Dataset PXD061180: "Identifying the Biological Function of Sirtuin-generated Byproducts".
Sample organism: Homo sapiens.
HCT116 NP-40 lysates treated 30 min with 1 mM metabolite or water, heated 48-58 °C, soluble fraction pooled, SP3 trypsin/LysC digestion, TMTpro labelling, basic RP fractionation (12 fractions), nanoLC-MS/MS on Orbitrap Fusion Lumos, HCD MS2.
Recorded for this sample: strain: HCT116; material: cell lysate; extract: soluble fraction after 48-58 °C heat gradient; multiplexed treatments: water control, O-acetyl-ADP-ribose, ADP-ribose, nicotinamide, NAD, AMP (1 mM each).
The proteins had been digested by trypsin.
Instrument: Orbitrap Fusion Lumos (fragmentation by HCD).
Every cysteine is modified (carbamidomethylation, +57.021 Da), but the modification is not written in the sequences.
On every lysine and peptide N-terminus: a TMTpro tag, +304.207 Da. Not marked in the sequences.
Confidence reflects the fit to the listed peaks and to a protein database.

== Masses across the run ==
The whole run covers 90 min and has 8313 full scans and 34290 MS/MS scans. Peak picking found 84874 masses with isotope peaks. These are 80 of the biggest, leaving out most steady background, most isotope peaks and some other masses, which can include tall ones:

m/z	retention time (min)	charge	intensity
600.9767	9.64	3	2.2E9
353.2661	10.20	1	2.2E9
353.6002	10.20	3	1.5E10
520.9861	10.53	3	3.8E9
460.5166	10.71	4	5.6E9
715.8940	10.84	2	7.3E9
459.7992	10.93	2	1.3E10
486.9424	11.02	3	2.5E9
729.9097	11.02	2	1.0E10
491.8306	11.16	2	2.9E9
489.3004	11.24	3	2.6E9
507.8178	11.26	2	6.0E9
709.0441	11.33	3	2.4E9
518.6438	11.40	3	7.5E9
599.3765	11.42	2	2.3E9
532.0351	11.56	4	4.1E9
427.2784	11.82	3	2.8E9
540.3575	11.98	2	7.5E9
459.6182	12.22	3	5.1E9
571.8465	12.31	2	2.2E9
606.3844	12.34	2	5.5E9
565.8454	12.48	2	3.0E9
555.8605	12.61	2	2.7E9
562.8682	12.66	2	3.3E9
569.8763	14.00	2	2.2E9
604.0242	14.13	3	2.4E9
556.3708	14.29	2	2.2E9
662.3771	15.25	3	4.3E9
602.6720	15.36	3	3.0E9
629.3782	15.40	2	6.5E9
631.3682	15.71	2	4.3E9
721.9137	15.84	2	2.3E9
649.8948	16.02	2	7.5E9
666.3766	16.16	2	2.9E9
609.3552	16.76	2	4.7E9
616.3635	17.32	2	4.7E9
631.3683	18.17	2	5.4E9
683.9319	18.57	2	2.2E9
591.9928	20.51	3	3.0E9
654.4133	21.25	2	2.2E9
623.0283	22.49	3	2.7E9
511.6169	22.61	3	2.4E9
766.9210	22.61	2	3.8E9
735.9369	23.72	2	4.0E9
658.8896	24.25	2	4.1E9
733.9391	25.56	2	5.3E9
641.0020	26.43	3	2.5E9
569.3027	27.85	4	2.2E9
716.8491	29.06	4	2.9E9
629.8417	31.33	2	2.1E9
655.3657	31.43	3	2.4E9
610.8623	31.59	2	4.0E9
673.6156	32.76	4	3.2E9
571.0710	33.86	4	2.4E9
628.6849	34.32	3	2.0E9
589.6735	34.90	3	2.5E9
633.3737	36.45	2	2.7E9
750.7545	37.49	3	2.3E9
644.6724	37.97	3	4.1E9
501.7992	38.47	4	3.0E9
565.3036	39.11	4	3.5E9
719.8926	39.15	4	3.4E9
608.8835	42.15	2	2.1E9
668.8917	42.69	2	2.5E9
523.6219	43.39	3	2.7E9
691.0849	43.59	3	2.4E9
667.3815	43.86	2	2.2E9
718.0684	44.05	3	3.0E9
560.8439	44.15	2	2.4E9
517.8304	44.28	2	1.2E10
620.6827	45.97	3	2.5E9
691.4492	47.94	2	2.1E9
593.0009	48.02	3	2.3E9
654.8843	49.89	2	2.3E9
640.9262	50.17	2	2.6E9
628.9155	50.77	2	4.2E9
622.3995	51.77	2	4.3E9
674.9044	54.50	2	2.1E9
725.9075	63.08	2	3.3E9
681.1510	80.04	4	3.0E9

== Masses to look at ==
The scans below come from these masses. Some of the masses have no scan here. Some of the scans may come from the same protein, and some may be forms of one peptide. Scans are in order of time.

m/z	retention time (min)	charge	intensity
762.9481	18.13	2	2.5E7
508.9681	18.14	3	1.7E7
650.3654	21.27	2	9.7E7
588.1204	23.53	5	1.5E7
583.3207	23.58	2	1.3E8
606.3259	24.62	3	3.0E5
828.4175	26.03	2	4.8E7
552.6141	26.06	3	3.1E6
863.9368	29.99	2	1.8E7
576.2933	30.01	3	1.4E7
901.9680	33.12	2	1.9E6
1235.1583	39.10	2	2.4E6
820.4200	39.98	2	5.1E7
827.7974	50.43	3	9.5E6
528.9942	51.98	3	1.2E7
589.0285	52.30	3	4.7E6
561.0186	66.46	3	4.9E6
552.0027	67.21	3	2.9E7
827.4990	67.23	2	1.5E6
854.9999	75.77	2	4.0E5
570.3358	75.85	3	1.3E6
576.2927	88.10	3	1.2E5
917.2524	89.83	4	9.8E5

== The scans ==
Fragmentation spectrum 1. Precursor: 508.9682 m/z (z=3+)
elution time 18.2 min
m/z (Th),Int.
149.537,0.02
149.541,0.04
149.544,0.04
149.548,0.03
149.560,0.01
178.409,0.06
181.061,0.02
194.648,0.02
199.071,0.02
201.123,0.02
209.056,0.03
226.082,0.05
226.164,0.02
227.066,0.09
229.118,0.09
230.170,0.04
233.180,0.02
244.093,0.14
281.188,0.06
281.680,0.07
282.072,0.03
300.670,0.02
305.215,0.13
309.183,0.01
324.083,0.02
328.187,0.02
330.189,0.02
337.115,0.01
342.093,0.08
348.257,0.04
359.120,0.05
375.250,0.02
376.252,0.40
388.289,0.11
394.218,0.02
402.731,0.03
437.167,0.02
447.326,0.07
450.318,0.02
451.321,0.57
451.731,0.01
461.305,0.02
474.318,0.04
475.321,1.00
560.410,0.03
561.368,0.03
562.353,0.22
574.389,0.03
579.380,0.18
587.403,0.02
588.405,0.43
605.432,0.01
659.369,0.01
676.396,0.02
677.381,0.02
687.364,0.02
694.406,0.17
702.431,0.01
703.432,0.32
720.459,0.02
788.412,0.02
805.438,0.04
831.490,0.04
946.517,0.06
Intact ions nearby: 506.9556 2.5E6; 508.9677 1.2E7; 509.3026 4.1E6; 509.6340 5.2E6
Fragment matches:
y1 +K 451.321
y1^2+ 226.164
y2 +Q 579.380
y3 +D 694.406
b1 +A 376.252
b2 +V 475.321
b3 +L 588.405
b4 +D 703.432
b5 +Q 831.490
b6 +D 946.517
y2-H2O 561.368
y2-NH3 562.353
y2-NH3^2+ 281.680
y3-H2O 676.396
y3-NH3 677.381
y4-NH3 805.438
y4-H2O^2+ 402.731
a1 348.257
a2 447.326
a3 560.410
internal LD-CO 201.123
internal LD 229.118
internal DQ 244.093
internal VLD 328.187
internal DQD 359.120
intact tag 305.215
Candidates, best first: {"AVLDQDQK": "almost certain"}
Protein: Adenosine kinase (ADK, P55263)

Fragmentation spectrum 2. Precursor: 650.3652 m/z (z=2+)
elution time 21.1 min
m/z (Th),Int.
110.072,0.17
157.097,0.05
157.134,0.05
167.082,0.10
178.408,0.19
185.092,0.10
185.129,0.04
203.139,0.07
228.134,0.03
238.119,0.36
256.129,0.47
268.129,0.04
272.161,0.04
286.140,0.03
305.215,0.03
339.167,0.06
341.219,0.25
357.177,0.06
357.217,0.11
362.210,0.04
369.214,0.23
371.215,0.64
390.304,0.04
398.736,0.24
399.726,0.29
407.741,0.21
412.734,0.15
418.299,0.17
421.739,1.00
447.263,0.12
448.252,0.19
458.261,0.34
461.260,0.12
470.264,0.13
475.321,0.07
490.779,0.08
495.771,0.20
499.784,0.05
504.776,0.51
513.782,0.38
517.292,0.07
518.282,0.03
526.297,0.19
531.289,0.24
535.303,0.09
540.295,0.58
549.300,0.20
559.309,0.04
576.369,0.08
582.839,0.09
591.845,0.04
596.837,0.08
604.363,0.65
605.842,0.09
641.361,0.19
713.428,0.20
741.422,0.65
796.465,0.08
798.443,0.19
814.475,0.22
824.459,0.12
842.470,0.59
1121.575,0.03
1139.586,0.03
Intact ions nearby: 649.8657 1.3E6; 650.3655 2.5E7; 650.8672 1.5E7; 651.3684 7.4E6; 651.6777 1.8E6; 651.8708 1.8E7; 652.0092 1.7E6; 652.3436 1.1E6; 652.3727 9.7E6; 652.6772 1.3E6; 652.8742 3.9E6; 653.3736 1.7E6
Fragment matches:
y2 +LA 203.139
y5 +PSA 458.261
y6 +T 559.309
b1 +I 418.299
b2 +G 475.321
b3 +E 604.363
b4 +H 741.422
b5 +T 842.470
b5^2+ 421.739
b6^2+ +P 470.264
b7^2+ +S 513.782
b8^2+ +A 549.300
b9^2+ +L 605.842
y2-H2O 185.129
b5-H2O 824.459
b5-H2O^2+ 412.734
b6-H2O^2+ 461.260
b7-H2O^2+ 504.776
b8-H2O^2+ 540.295
b9-H2O^2+ 596.837
a1 390.304
a3 576.369
a4 713.428
a5 814.475
parent-H2O^2+ 641.361
internal PS-CO 157.097
internal PS-H2O 167.082
internal PS 185.092
internal PSA-H2O 238.119
internal PSA 256.129
internal TPS-H2O 268.129
internal SAL 272.161
internal TPS 286.140
internal TPSA 357.177
internal PSAL 369.214
imm. H 110.072
intact tag 305.215
Candidates, best first: {"IGEHTPSALA": "almost certain"}
Protein: Fructose-bisphosphate aldolase A (ALDOA, P04075)

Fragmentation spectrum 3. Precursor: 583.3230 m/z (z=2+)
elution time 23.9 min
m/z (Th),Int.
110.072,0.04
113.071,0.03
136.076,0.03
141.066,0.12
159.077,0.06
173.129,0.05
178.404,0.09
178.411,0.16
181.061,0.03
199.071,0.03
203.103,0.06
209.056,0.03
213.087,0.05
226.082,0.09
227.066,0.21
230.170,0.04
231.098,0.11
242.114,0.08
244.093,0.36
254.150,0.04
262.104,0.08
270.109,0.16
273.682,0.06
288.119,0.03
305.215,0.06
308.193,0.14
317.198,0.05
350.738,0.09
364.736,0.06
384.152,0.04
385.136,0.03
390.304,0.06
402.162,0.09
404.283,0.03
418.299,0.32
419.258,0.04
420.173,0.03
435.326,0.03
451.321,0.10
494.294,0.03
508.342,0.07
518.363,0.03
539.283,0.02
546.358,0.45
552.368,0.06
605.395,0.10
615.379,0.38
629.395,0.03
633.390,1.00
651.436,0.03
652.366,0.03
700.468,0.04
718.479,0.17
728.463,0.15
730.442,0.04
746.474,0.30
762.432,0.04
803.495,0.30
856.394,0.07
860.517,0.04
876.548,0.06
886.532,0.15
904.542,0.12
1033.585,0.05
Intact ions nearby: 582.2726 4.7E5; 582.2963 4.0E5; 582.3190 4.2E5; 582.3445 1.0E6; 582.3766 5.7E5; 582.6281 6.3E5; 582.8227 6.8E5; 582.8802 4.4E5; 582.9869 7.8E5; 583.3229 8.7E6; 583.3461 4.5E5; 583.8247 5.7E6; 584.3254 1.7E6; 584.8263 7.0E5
Fragment matches:
y2 +EN 262.104
y4 +GT 420.173
b1 +L 418.299
b2 +Q 546.358
b3 +S 633.390
b4 +I 746.474
b5 +G 803.495
b6 +T 904.542
b7 +E 1033.585
y2-H2O 244.093
y4-H2O 402.162
b3-H2O 615.379
b4-H2O 728.463
b6-H2O 886.532
a1 390.304
a2 518.363
a3 605.395
a4 718.479
a6 876.548
internal GT-H2O 141.066
internal GT 159.077
internal TE-CO 203.103
internal TE-H2O 213.087
internal TE 231.098
internal GTE-H2O 270.109
internal GTE 288.119
intact tag 305.215
Candidates, best first: {"LQSIGTEN": "almost certain"}
Protein: Fructose-bisphosphate aldolase A (ALDOA, P04075)

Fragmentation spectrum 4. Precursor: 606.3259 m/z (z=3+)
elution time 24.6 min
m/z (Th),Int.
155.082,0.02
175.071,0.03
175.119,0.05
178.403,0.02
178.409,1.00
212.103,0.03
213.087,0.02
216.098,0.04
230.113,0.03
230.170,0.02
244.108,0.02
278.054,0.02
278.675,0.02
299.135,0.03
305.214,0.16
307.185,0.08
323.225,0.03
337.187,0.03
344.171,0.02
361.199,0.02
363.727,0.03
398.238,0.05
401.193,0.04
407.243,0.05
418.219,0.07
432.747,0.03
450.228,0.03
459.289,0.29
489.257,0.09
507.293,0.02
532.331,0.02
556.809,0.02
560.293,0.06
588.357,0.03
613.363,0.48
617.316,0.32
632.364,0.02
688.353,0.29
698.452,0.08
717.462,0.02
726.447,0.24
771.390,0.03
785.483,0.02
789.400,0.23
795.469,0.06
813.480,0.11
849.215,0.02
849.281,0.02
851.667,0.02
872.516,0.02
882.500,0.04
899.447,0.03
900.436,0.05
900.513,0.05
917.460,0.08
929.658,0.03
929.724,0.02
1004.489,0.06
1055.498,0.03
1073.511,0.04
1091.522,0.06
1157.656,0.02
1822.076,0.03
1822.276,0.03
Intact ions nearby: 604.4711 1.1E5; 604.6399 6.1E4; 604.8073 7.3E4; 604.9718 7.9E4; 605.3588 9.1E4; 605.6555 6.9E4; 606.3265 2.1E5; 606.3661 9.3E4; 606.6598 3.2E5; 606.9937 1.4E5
Fragment matches:
y1 +R 175.119
y2 +W 361.199
y3 +G 418.219
y4 +A 489.257
y5 +A 560.293
y6 +G 617.316
y7 +A 688.353
y8 +T 789.400
y9 +Q 917.460
y10 +S 1004.489
y11 +S 1091.522
b2 +PG 459.289
b4 +PG 613.363
b5 +L 726.447
b6 +S 813.480
b7 +S 900.513
y2-NH3 344.171
y3-NH3 401.193
y8-H2O 771.390
y9-H2O 899.447
y9-NH3 900.436
y9-H2O^2+ 450.228
y11-H2O 1073.511
b6-H2O 795.469
b7-H2O 882.500
a5 698.452
a6 785.483
a7 872.516
internal GP 155.082
internal SS 175.071
internal GPG 212.103
internal SQ 216.098
internal QT 230.113
internal GW 244.108
intact tag 305.214
Candidates, best first: {"PGPGLSSQTAGAAGWR": "almost certain"}
Protein: Coilin (COIL, P38432)

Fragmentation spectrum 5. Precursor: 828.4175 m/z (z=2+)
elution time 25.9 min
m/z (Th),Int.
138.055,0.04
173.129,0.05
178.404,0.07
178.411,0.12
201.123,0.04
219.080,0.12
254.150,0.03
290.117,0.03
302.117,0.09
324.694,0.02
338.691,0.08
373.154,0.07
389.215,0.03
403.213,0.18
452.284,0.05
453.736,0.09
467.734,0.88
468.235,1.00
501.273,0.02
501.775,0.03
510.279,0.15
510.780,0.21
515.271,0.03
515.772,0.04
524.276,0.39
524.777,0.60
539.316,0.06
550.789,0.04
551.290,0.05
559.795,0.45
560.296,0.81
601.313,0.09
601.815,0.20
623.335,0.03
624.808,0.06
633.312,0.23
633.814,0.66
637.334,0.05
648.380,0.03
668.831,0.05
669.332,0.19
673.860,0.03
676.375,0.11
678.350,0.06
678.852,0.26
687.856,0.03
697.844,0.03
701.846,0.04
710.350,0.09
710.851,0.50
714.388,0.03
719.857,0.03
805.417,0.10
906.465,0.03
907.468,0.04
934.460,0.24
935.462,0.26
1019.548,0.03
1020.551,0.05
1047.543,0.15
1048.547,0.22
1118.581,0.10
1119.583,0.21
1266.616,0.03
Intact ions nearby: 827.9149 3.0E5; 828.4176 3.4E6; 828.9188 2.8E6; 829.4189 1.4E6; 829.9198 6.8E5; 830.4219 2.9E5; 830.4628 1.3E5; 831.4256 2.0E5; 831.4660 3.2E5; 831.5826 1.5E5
Fragment matches:
b1 +F 452.284
b2 +S 539.316
b3 +H 676.375
b4 +E 805.417
b5 +E 934.460
b6 +I 1047.543
b6^2+ 524.276
b7 +A 1118.581
b7^2+ 559.795
b8^2+ +M(+15.99) 633.312
b9^2+ +A 668.831
y2-H2O 201.123
b6-H2O^2+ 515.271
b7-H2O^2+ 550.789
b10-H2O^2+ 710.350
a3 648.380
a5 906.465
a6 1019.548
internal AM(+15.99)A 290.117
b7-H2O^2+ 13C 551.290
a5 13C 907.468
b5 13C 935.462
Candidates, best first: {"FSHEEIAM(+15.99)ATVT": "almost certain"}
Protein: Fructose-bisphosphate aldolase A (ALDOA, P04075)

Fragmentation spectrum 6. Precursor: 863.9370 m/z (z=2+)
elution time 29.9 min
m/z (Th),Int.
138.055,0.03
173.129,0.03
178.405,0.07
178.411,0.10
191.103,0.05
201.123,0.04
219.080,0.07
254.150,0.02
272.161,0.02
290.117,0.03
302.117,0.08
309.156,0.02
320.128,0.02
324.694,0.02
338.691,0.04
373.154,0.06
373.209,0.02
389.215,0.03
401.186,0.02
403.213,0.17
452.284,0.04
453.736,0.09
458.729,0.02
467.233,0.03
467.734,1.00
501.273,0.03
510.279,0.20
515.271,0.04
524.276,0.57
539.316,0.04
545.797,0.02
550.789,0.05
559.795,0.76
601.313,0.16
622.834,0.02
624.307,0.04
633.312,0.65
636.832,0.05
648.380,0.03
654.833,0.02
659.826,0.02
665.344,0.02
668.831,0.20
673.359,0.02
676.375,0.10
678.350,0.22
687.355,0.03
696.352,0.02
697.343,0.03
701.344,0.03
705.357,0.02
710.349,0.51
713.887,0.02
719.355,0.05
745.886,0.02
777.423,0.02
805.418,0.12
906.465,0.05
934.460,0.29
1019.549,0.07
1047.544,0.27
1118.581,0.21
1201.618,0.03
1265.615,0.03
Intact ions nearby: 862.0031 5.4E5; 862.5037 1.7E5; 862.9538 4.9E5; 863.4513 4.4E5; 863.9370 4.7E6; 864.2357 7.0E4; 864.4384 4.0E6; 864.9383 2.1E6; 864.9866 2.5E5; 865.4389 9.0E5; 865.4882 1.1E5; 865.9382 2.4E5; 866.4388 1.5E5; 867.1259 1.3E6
Compared with scan 5, this peptide measures about 71.04 Da heavier. Recurring here: scan 5's b4, b5, b6, b6^2+, b7, b7^2+, b8^2+ and b9^2+.
Fragment matches:
y2 +TA 191.103
b1 +F 452.284
b2 +S 539.316
b3 +H 676.375
b4 +E 805.418
b5 +E 934.460
b6 +I 1047.544
b6^2+ 524.276
b7 +A 1118.581
b7^2+ 559.795
b8 +M(+15.99) 1265.615
b8^2+ 633.312
b9^2+ +A 668.831
b10^2+ +T 719.355
y3-H2O 272.161
y4-H2O 373.209
b6-H2O^2+ 515.271
b7-H2O^2+ 550.789
b8-CH4SO 1201.618
b8-H2O^2+ 624.307
b9-H2O^2+ 659.826
b10-H2O^2+ 710.349
a3 648.380
a4 777.423
a5 906.465
a6 1019.549
internal TV-CO 173.129
internal TV 201.123
internal AM(+15.99) 219.080
internal AM(+15.99)A 290.117
internal M(+15.99)AT-H2O 302.117
internal M(+15.99)AT 320.128
Candidates, best first: {"FSHEEIAM(+15.99)ATVTA": "almost certain"}
Protein: Fructose-bisphosphate aldolase A (ALDOA, P04075)

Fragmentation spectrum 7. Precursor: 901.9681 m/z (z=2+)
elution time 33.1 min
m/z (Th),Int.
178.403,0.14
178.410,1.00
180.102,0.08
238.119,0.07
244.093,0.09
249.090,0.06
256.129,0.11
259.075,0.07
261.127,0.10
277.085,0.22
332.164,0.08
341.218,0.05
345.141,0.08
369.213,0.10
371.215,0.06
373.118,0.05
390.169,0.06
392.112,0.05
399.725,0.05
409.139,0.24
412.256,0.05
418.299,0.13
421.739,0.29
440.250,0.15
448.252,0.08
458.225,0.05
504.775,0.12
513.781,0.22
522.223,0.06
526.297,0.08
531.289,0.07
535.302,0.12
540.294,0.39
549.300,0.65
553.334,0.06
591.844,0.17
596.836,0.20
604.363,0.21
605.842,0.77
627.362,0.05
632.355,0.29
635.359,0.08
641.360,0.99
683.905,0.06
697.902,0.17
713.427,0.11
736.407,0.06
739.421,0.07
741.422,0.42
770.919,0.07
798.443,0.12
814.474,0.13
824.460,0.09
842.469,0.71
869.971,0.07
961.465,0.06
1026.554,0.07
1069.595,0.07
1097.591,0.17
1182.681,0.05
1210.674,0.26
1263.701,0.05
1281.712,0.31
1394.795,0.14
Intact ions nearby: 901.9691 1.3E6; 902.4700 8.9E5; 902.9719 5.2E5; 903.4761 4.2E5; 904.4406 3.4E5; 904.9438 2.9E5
Compared with scan 2, this peptide measures about 503.21 Da heavier. Recurring here: scan 2's b1, b3, b4, b5, b7^2+, b8^2+ and b9^2+. Shifted by that mass: scan 2's y5 to 961.465 (y9 here).
Fragment matches:
y3 +M(+15.99)EN 409.139
y4 +I 522.223
y9 961.465
b1 +I 418.299
b3 +GE 604.363
b4 +H 741.422
b5 +T 842.469
b7 +PS 1026.554
b7^2+ 513.781
b8 +A 1097.591
b8^2+ 549.300
b9 +L 1210.674
b9^2+ 605.842
b10 +A 1281.712
b10^2+ 641.360
b11 +I 1394.795
b11^2+ 697.902
y2-H2O 244.093
y3-CH4SO 345.141
y3-NH3 392.112
y4-CH4SO 458.225
b5-H2O 824.460
b7-H2O^2+ 504.775
b8-H2O^2+ 540.294
b9-H2O^2+ 596.836
b10-H2O 1263.701
b10-H2O^2+ 632.355
a4 713.427
a5 814.474
a8 1069.595
a9 1182.681
parent-CH4SO^2+ 869.971
internal PSA-H2O 238.119
internal M(+15.99)E-CO 249.090
internal PSA 256.129
internal M(+15.99)E-H2O 259.075
internal IM(+15.99) 261.127
internal M(+15.99)E 277.085
internal AIM(+15.99) 332.164
internal PSAL 369.213
internal IM(+15.99)E 390.169
internal PSALA 440.250
internal PSALAI 553.334
Candidates, best first: {"IGEHTPSALAIM(+15.99)EN": "almost certain"}
Protein: Fructose-bisphosphate aldolase A (ALDOA, P04075)

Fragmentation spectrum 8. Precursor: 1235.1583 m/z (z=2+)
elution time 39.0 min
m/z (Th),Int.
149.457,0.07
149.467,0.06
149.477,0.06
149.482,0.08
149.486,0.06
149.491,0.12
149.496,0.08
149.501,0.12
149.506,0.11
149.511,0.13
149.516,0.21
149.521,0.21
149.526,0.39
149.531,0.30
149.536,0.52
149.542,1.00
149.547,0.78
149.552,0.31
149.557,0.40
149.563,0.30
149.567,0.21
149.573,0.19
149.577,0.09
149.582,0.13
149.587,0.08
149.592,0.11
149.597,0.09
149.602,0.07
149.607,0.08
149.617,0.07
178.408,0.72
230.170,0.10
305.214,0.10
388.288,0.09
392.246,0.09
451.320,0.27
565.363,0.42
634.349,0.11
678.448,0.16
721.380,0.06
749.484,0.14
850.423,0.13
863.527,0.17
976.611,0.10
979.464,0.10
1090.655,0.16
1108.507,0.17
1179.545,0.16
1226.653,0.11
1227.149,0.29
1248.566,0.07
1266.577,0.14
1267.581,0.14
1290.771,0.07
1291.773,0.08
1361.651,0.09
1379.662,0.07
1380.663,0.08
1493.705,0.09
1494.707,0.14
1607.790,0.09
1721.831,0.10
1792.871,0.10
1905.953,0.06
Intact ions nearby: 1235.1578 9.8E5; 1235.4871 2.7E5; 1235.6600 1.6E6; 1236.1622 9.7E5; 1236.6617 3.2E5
Fragment matches:
y1 +K 451.320
y2 +N 565.363
y3 +I 678.448
y4 +A 749.484
y5 +N 863.527
y6 +L 976.611
y7 +N 1090.655
y9 +SI 1290.771
b1 +S 392.246
b4 +GGQ 634.349
b5 +S 721.380
b6 +E 850.423
b7 +E 979.464
b8 +E 1108.507
b9 +A 1179.545
b10 +S 1266.577
b11 +I 1379.662
b12 +N 1493.705
b10-H2O 1248.566
b11-H2O 1361.651
parent-NH3^2+ 1226.653
intact tag 305.214
parent-NH3^2+ 13C 1227.149
b10 13C 1267.581
y9 13C 1291.773
b11 13C 1380.663
b12 13C 1494.707
Candidates, best first: {"SGGQSEEEASINLNAINK": "almost certain"}
Protein: Fructose-bisphosphate aldolase A (ALDOA, P04075)

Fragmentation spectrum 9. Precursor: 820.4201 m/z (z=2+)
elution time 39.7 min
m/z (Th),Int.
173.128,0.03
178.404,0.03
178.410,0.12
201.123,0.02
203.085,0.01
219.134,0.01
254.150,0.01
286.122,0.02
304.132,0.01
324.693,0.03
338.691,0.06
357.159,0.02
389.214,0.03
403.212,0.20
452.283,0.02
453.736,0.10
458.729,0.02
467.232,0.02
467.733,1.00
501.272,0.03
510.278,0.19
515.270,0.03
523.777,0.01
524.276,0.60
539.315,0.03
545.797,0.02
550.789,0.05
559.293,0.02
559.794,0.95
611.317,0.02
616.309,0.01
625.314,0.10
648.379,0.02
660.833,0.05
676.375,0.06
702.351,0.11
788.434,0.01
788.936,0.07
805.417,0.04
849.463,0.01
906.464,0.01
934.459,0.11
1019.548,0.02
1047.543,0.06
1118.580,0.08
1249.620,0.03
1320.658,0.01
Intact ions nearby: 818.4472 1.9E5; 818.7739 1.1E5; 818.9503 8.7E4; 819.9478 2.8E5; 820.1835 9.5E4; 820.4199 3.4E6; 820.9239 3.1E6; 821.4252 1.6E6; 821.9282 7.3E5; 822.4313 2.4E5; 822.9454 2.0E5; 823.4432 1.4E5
Compared with scan 5, the neutral mass is about 15.99 Da lighter. Recurring here: scan 5's b2, b3, b4, b5, b6, b6^2+, b7 and b7^2+. Shifted by that mass, divided by the ion's charge: scan 5's b8^2+ to 625.314, b9^2+ to 660.833.
Fragment matches:
y2 +VT 219.134
b1 +F 452.283
b2 +S 539.315
b3 +H 676.375
b4 +E 805.417
b5 +E 934.459
b6 +I 1047.543
b6^2+ 524.276
b7 +A 1118.580
b7^2+ 559.794
b8 +M 1249.620
b8^2+ 625.314
b9 +A 1320.658
b9^2+ 660.833
y2-H2O 201.123
b6-H2O^2+ 515.270
b7-H2O^2+ 550.789
b8-H2O^2+ 616.309
b10-H2O^2+ 702.351
a3 648.379
a5 906.464
a6 1019.548
internal AM 203.085
internal MAT-H2O 286.122
internal MAT 304.132
Candidates, best first: {"FSHEEIAMATVT": "almost certain"}
Protein: Fructose-bisphosphate aldolase A (ALDOA, P04075)

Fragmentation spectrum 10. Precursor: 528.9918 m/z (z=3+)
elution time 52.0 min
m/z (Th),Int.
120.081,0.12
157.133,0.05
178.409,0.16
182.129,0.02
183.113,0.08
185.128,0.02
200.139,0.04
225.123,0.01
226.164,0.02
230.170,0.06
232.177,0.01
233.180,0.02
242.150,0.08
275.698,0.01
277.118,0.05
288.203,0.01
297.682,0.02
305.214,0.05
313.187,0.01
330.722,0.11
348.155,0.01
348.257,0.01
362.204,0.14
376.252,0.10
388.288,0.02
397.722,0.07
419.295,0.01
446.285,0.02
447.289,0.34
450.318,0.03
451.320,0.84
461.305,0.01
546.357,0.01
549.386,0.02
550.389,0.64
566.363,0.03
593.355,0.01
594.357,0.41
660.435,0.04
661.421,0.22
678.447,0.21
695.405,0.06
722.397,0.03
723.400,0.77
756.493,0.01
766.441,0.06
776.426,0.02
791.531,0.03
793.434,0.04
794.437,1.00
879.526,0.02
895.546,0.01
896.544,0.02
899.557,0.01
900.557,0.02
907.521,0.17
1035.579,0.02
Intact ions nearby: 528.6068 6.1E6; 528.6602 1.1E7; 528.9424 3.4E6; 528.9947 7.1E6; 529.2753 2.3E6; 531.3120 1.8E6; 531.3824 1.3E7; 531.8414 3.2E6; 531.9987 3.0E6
Fragment matches:
y1 +K 451.320
y1^2+ 226.164
y2 +V 550.389
y2^2+ 275.698
y3 +Q 678.447
y4 +L 791.531
b1 +A 376.252
b2 +A 447.289
b3 +F 594.357
b4 +E 723.400
b5 +A 794.437
b6 +L 907.521
b7 +Q 1035.579
y3-H2O 660.435
y3-NH3 661.421
b5-H2O 776.426
a1 348.257
a2 419.295
a3 566.363
a4 695.405
a5 766.441
a6 879.526
internal AL-CO 157.133
internal AL 185.128
internal LQ 242.150
internal FE 277.118
internal ALQ 313.187
internal AFE 348.155
imm. F 120.081
intact tag 305.214
Candidates, best first: {"AAFEALQVK": "almost certain"}
Protein: E3 ubiquitin-protein ligase LRSAM1 (LRSAM1, Q6UWE0)

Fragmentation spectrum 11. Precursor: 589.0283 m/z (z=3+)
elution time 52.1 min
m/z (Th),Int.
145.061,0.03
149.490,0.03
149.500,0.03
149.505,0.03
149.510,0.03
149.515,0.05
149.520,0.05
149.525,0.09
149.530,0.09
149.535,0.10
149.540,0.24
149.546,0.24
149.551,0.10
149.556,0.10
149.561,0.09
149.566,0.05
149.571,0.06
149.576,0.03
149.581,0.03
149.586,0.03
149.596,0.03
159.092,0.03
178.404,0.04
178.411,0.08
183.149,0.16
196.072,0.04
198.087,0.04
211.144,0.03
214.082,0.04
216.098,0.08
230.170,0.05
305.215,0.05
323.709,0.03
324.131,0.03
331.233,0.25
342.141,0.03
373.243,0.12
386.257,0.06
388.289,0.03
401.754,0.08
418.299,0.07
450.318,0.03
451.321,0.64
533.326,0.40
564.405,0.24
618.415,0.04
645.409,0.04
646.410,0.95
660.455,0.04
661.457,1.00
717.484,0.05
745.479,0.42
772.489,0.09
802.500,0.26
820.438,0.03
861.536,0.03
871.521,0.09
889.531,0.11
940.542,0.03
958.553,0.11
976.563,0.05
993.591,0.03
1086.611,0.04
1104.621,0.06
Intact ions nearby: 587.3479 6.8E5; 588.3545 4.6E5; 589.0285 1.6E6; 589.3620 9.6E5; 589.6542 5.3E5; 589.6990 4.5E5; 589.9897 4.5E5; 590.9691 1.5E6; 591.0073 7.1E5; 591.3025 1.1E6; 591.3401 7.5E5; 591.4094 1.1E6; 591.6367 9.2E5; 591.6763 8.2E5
Fragment matches:
y1 +K 451.321
y2 +I 564.405
y3 +P 661.457
y3^2+ 331.233
b1 +L 418.299
b2 +D 533.326
b3 +L 646.410
b4 +V 745.479
b5 +G 802.500
b6 +S 889.531
b7 +S 976.563
b8 +Q 1104.621
y4-NH3 772.489
b6-H2O 871.521
b7-H2O 958.553
b8-H2O 1086.611
a3 618.415
a4 717.484
a6 861.536
internal GS 145.061
internal PI-CO 183.149
internal SQ-H2O 198.087
internal PI 211.144
internal SQ 216.098
intact tag 305.215
Candidates, best first: {"LDLVGSSQPIK": "almost certain"}
Protein: Ubiquitin carboxyl-terminal hydrolase 24 (USP24, Q9UPU5)

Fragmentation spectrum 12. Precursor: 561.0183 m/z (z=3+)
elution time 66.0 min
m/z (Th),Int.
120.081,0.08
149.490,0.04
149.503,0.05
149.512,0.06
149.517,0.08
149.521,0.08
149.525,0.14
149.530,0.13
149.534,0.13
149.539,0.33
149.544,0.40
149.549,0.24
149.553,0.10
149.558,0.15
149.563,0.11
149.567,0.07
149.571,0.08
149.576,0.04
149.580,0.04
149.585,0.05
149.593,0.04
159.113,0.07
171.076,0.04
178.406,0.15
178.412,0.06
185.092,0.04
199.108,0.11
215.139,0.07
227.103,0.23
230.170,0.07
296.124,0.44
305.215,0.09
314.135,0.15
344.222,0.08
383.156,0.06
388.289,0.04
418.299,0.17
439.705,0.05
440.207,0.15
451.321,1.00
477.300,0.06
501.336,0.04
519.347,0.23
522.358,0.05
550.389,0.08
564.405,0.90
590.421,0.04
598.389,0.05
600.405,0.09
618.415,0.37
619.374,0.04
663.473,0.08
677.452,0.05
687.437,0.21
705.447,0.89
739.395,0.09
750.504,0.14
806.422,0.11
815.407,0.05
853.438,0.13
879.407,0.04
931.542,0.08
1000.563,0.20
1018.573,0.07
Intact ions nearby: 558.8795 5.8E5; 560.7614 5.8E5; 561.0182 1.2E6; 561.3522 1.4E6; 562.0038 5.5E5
Fragment matches:
y1 +K 451.321
y2 +L 564.405
y3 +V 663.473
y4 +S 750.504
b1 +L 418.299
b2 +T 519.347
b3 +V 618.415
b4 +S 705.447
b6 +PE 931.542
b7 +S 1018.573
b2-H2O 501.336
b3-H2O 600.405
b4-H2O 687.437
b7-H2O 1000.563
a3 590.421
a4 677.452
internal SP 185.092
internal PE-CO 199.108
internal PE 227.103
internal SPE-H2O 296.124
internal SPE 314.135
intact tag 305.215
Candidates, best first: {"LTVSPESVLK": "almost certain"}
Protein: Adenosine kinase (ADK, P55263)

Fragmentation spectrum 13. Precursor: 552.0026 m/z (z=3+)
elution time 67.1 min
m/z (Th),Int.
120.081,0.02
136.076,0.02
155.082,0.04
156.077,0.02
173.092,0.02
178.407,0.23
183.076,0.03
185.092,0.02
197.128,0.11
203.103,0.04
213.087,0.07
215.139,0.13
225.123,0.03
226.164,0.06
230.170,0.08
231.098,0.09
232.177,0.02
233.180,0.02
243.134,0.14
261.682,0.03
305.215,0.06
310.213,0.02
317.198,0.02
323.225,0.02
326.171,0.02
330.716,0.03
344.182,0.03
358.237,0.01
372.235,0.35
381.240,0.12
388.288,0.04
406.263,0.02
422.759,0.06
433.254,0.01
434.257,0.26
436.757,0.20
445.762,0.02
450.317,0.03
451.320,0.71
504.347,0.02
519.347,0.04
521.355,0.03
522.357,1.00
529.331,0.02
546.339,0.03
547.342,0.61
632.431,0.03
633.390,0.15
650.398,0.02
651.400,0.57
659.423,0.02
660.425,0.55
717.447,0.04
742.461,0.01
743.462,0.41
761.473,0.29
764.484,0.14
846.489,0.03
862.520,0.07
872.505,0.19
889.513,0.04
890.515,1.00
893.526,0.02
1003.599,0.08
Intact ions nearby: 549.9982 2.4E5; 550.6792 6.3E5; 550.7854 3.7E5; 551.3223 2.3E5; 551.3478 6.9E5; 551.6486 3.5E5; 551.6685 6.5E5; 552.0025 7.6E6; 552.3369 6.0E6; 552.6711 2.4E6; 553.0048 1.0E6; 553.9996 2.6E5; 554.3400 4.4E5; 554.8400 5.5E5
Fragment matches:
y1 +K 451.320
y1^2+ 226.164
y2 +A 522.357
y2^2+ 261.682
y3 +E 651.400
y4 +L 764.484
y5 +E 893.526
b1 +E 434.257
b2 +I 547.342
b3 +L 660.425
b4 +T 761.473
b5 +E 890.515
b6 +L 1003.599
y2-H2O 504.347
y3-H2O 633.390
y3-H2O^2+ 317.198
b2-H2O 529.331
b4-H2O 743.462
b5-H2O 872.505
a1 406.263
a2 519.347
a3 632.431
a5 862.520
internal LT-H2O 197.128
internal TE-CO 203.103
internal TE-H2O 213.087
internal LT 215.139
internal EL-H2O 225.123
internal TE 231.098
internal EL 243.134
internal LTE-H2O 326.171
internal LTE 344.182
intact tag 305.215
Candidates, best first: {"EILTELEAK": "almost certain"}
Protein: E3 ubiquitin-protein ligase LRSAM1 (LRSAM1, Q6UWE0)

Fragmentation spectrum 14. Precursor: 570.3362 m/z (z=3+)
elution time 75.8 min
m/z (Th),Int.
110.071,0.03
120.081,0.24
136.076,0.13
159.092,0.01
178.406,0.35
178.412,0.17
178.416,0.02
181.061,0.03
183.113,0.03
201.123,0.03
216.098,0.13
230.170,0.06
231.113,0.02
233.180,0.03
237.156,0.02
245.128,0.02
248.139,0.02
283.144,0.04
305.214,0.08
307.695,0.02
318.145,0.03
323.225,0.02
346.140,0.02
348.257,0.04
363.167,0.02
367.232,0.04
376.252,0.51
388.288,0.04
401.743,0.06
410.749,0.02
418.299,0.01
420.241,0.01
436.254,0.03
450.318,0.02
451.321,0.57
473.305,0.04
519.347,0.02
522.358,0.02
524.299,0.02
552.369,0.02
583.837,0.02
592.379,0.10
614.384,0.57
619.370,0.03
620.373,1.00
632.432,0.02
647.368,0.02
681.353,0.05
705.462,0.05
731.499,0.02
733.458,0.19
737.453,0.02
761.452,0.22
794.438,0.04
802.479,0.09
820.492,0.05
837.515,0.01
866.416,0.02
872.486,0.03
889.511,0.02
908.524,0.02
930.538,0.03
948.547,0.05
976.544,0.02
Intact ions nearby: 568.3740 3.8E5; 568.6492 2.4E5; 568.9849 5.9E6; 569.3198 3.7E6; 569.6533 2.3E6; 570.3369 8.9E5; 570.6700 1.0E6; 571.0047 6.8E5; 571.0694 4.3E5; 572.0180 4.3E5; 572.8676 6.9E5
Fragment matches:
y1 +K 451.321
y2 +Y 614.384
y2^2+ 307.695
y3 +F 761.452
y4 +Q 889.511
y5 +S 976.544
b1 +A 376.252
b2 +P 473.305
b3 +F 620.373
b4 +I 733.458
b5 +S 820.492
b6 +Q 948.547
y4-NH3 872.486
b5-H2O 802.479
b6-H2O 930.538
a1 348.257
a3 592.379
a4 705.462
internal IS-H2O 183.113
internal IS 201.123
internal SQ 216.098
internal PF 245.128
internal SQF 363.167
imm. F 120.081
imm. Y 136.076
intact tag 305.214
Candidates, best first: {"APFISQFYK": "almost certain"}
Protein: Adenosine kinase (ADK, P55263)

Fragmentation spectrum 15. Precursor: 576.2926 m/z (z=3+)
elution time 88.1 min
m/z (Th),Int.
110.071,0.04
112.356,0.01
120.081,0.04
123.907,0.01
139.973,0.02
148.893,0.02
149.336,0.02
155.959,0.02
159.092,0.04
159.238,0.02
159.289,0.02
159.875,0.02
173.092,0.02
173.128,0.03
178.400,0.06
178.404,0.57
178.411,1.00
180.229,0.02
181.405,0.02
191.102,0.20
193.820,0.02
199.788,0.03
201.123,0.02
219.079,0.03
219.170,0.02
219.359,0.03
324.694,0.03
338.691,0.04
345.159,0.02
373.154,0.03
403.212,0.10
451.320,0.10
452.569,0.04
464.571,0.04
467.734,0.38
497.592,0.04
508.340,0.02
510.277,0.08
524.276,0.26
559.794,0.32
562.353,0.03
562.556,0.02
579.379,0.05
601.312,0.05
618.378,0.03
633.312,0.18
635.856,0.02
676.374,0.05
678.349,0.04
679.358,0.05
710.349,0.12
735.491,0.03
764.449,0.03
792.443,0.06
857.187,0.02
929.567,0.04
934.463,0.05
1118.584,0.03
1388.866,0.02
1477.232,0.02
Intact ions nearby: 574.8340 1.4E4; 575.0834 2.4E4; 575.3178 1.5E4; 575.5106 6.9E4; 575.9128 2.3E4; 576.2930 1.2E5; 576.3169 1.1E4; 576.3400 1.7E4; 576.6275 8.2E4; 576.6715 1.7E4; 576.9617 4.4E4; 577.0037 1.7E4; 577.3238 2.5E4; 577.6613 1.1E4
The same neutral mass as scan 6, at another charge, but 58 min later. Recurring here: scan 6's b3, b5, b6^2+, b7, b7^2+, b8^2+ and y2.
Fragment matches:
y2 +TA 191.102
b3 +FSH 676.374
b3^2+ 338.691
b4^2+ +E 403.212
b5 +E 934.463
b5^2+ 467.734
b6^2+ +I 524.276
b7 +A 1118.584
b7^2+ 559.794
b8^2+ +M(+15.99) 633.312
y2-H2O 173.092
b10-H2O^2+ 710.349
imm. H 110.071
imm. F 120.081
Candidates, best first: {"FSHEEIAM(+15.99)ATVTA": "almost certain"}
Protein: Fructose-bisphosphate aldolase A (ALDOA, P04075)

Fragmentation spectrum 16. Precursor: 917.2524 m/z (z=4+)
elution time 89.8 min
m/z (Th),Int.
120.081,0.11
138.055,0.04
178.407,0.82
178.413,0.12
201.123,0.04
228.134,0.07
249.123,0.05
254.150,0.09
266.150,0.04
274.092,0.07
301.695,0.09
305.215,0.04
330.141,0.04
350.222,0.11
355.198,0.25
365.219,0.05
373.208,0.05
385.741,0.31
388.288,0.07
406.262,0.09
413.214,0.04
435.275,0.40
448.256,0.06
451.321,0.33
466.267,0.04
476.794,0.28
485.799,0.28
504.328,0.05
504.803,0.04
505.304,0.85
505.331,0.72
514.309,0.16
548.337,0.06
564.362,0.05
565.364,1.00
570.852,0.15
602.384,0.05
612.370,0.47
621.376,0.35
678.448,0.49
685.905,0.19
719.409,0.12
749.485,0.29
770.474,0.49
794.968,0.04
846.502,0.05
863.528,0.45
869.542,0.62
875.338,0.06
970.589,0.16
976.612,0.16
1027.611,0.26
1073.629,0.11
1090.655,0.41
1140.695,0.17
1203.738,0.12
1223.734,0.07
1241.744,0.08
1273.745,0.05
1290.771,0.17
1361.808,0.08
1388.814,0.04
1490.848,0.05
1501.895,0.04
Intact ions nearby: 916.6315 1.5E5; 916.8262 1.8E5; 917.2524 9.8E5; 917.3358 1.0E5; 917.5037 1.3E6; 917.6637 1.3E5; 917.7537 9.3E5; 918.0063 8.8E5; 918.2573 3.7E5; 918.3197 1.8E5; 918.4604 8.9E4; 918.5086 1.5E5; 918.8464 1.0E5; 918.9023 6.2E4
Compared with scan 8, this peptide measures about 1196.68 Da heavier. The peaks in common include that scan's y1, y2, y3, y4, y5, y6, y7 and y9.
Fragment matches:
y1 +K 451.321
y2 +N 565.364
y3 +I 678.448
y4 +A 749.485
y5 +N 863.528
y6 +L 976.612
y7 +N 1090.655
y8 +I 1203.738
y9 +S 1290.771
y10 +A 1361.808
y11 +E 1490.848
b1 +T 406.262
b2 +V 505.331
b3 +P 602.384
b5 +PA 770.474
b6 +V 869.542
b7 +T 970.589
b8 +G 1027.611
b9 +I 1140.695
b10 +T 1241.744
b11 +F 1388.814
b12 +L 1501.895
y2-NH3 548.337
y5-NH3 846.502
y7-NH3 1073.629
y9-NH3 1273.745
b10-H2O 1223.734
internal VT 201.123
internal IN 228.134
internal TF 249.123
internal PPA 266.150
internal SGGQ 330.141
internal VPPA 365.219
internal TGIT 373.208
internal NLNA 413.214
internal PPAVT 466.267
imm. F 120.081
intact tag 305.215
Candidates, best first: {"TVPPAVTGITFLSGGQSEEEASINLNAINK": "almost certain"}
Protein: Fructose-bisphosphate aldolase A (ALDOA, P04075)

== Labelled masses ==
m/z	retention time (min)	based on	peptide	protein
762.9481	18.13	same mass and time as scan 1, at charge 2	AVLDQDQK	ADK
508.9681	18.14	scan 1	AVLDQDQK	ADK
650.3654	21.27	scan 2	IGEHTPSALA	ALDOA
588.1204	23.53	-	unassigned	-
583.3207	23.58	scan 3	LQSIGTEN	ALDOA
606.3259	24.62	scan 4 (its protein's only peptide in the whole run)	PGPGLSSQTAGAAGWR	COIL (rests on one peptide)
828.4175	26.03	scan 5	FSHEEIAM(+15.99)ATVT	ALDOA
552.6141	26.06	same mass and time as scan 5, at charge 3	FSHEEIAM(+15.99)ATVT	ALDOA
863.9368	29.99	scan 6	FSHEEIAM(+15.99)ATVTA	ALDOA
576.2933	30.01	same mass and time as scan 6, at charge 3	FSHEEIAM(+15.99)ATVTA	ALDOA
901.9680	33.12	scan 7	IGEHTPSALAIM(+15.99)EN	ALDOA
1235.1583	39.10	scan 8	SGGQSEEEASINLNAINK	ALDOA
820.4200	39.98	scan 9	FSHEEIAMATVT	ALDOA
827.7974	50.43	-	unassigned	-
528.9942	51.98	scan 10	AAFEALQVK	LRSAM1
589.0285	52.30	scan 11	LDLVGSSQPIK	USP24
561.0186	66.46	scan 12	LTVSPESVLK	ADK
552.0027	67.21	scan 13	EILTELEAK	LRSAM1
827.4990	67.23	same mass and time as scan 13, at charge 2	EILTELEAK	LRSAM1
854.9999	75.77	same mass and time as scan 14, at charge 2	APFISQFYK	ADK
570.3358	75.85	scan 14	APFISQFYK	ADK
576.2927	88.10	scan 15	FSHEEIAM(+15.99)ATVTA	ALDOA
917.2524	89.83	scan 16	TVPPAVTGITFLSGGQSEEEASINLNAINK	ALDOA

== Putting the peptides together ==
- Scans 1, 12 and 14: 3 peptides of Adenosine kinase (ADK, P55263). These scans cover residues 189-198, 216-224 and 300-307 of its 362 residues.
- Scans 2, 3, 5, 6, 7, 8, 9, 15 and 16: 7 peptides of Fructose-bisphosphate aldolase A (ALDOA, P04075). These scans cover residues 44-51, 154-167, 244-256 and 260-289 of its 364 residues.
- Scans 10 and 13: 2 peptides of E3 ubiquitin-protein ligase LRSAM1 (LRSAM1, Q6UWE0). These scans cover residues 455-463 and 531-539 of its 723 residues.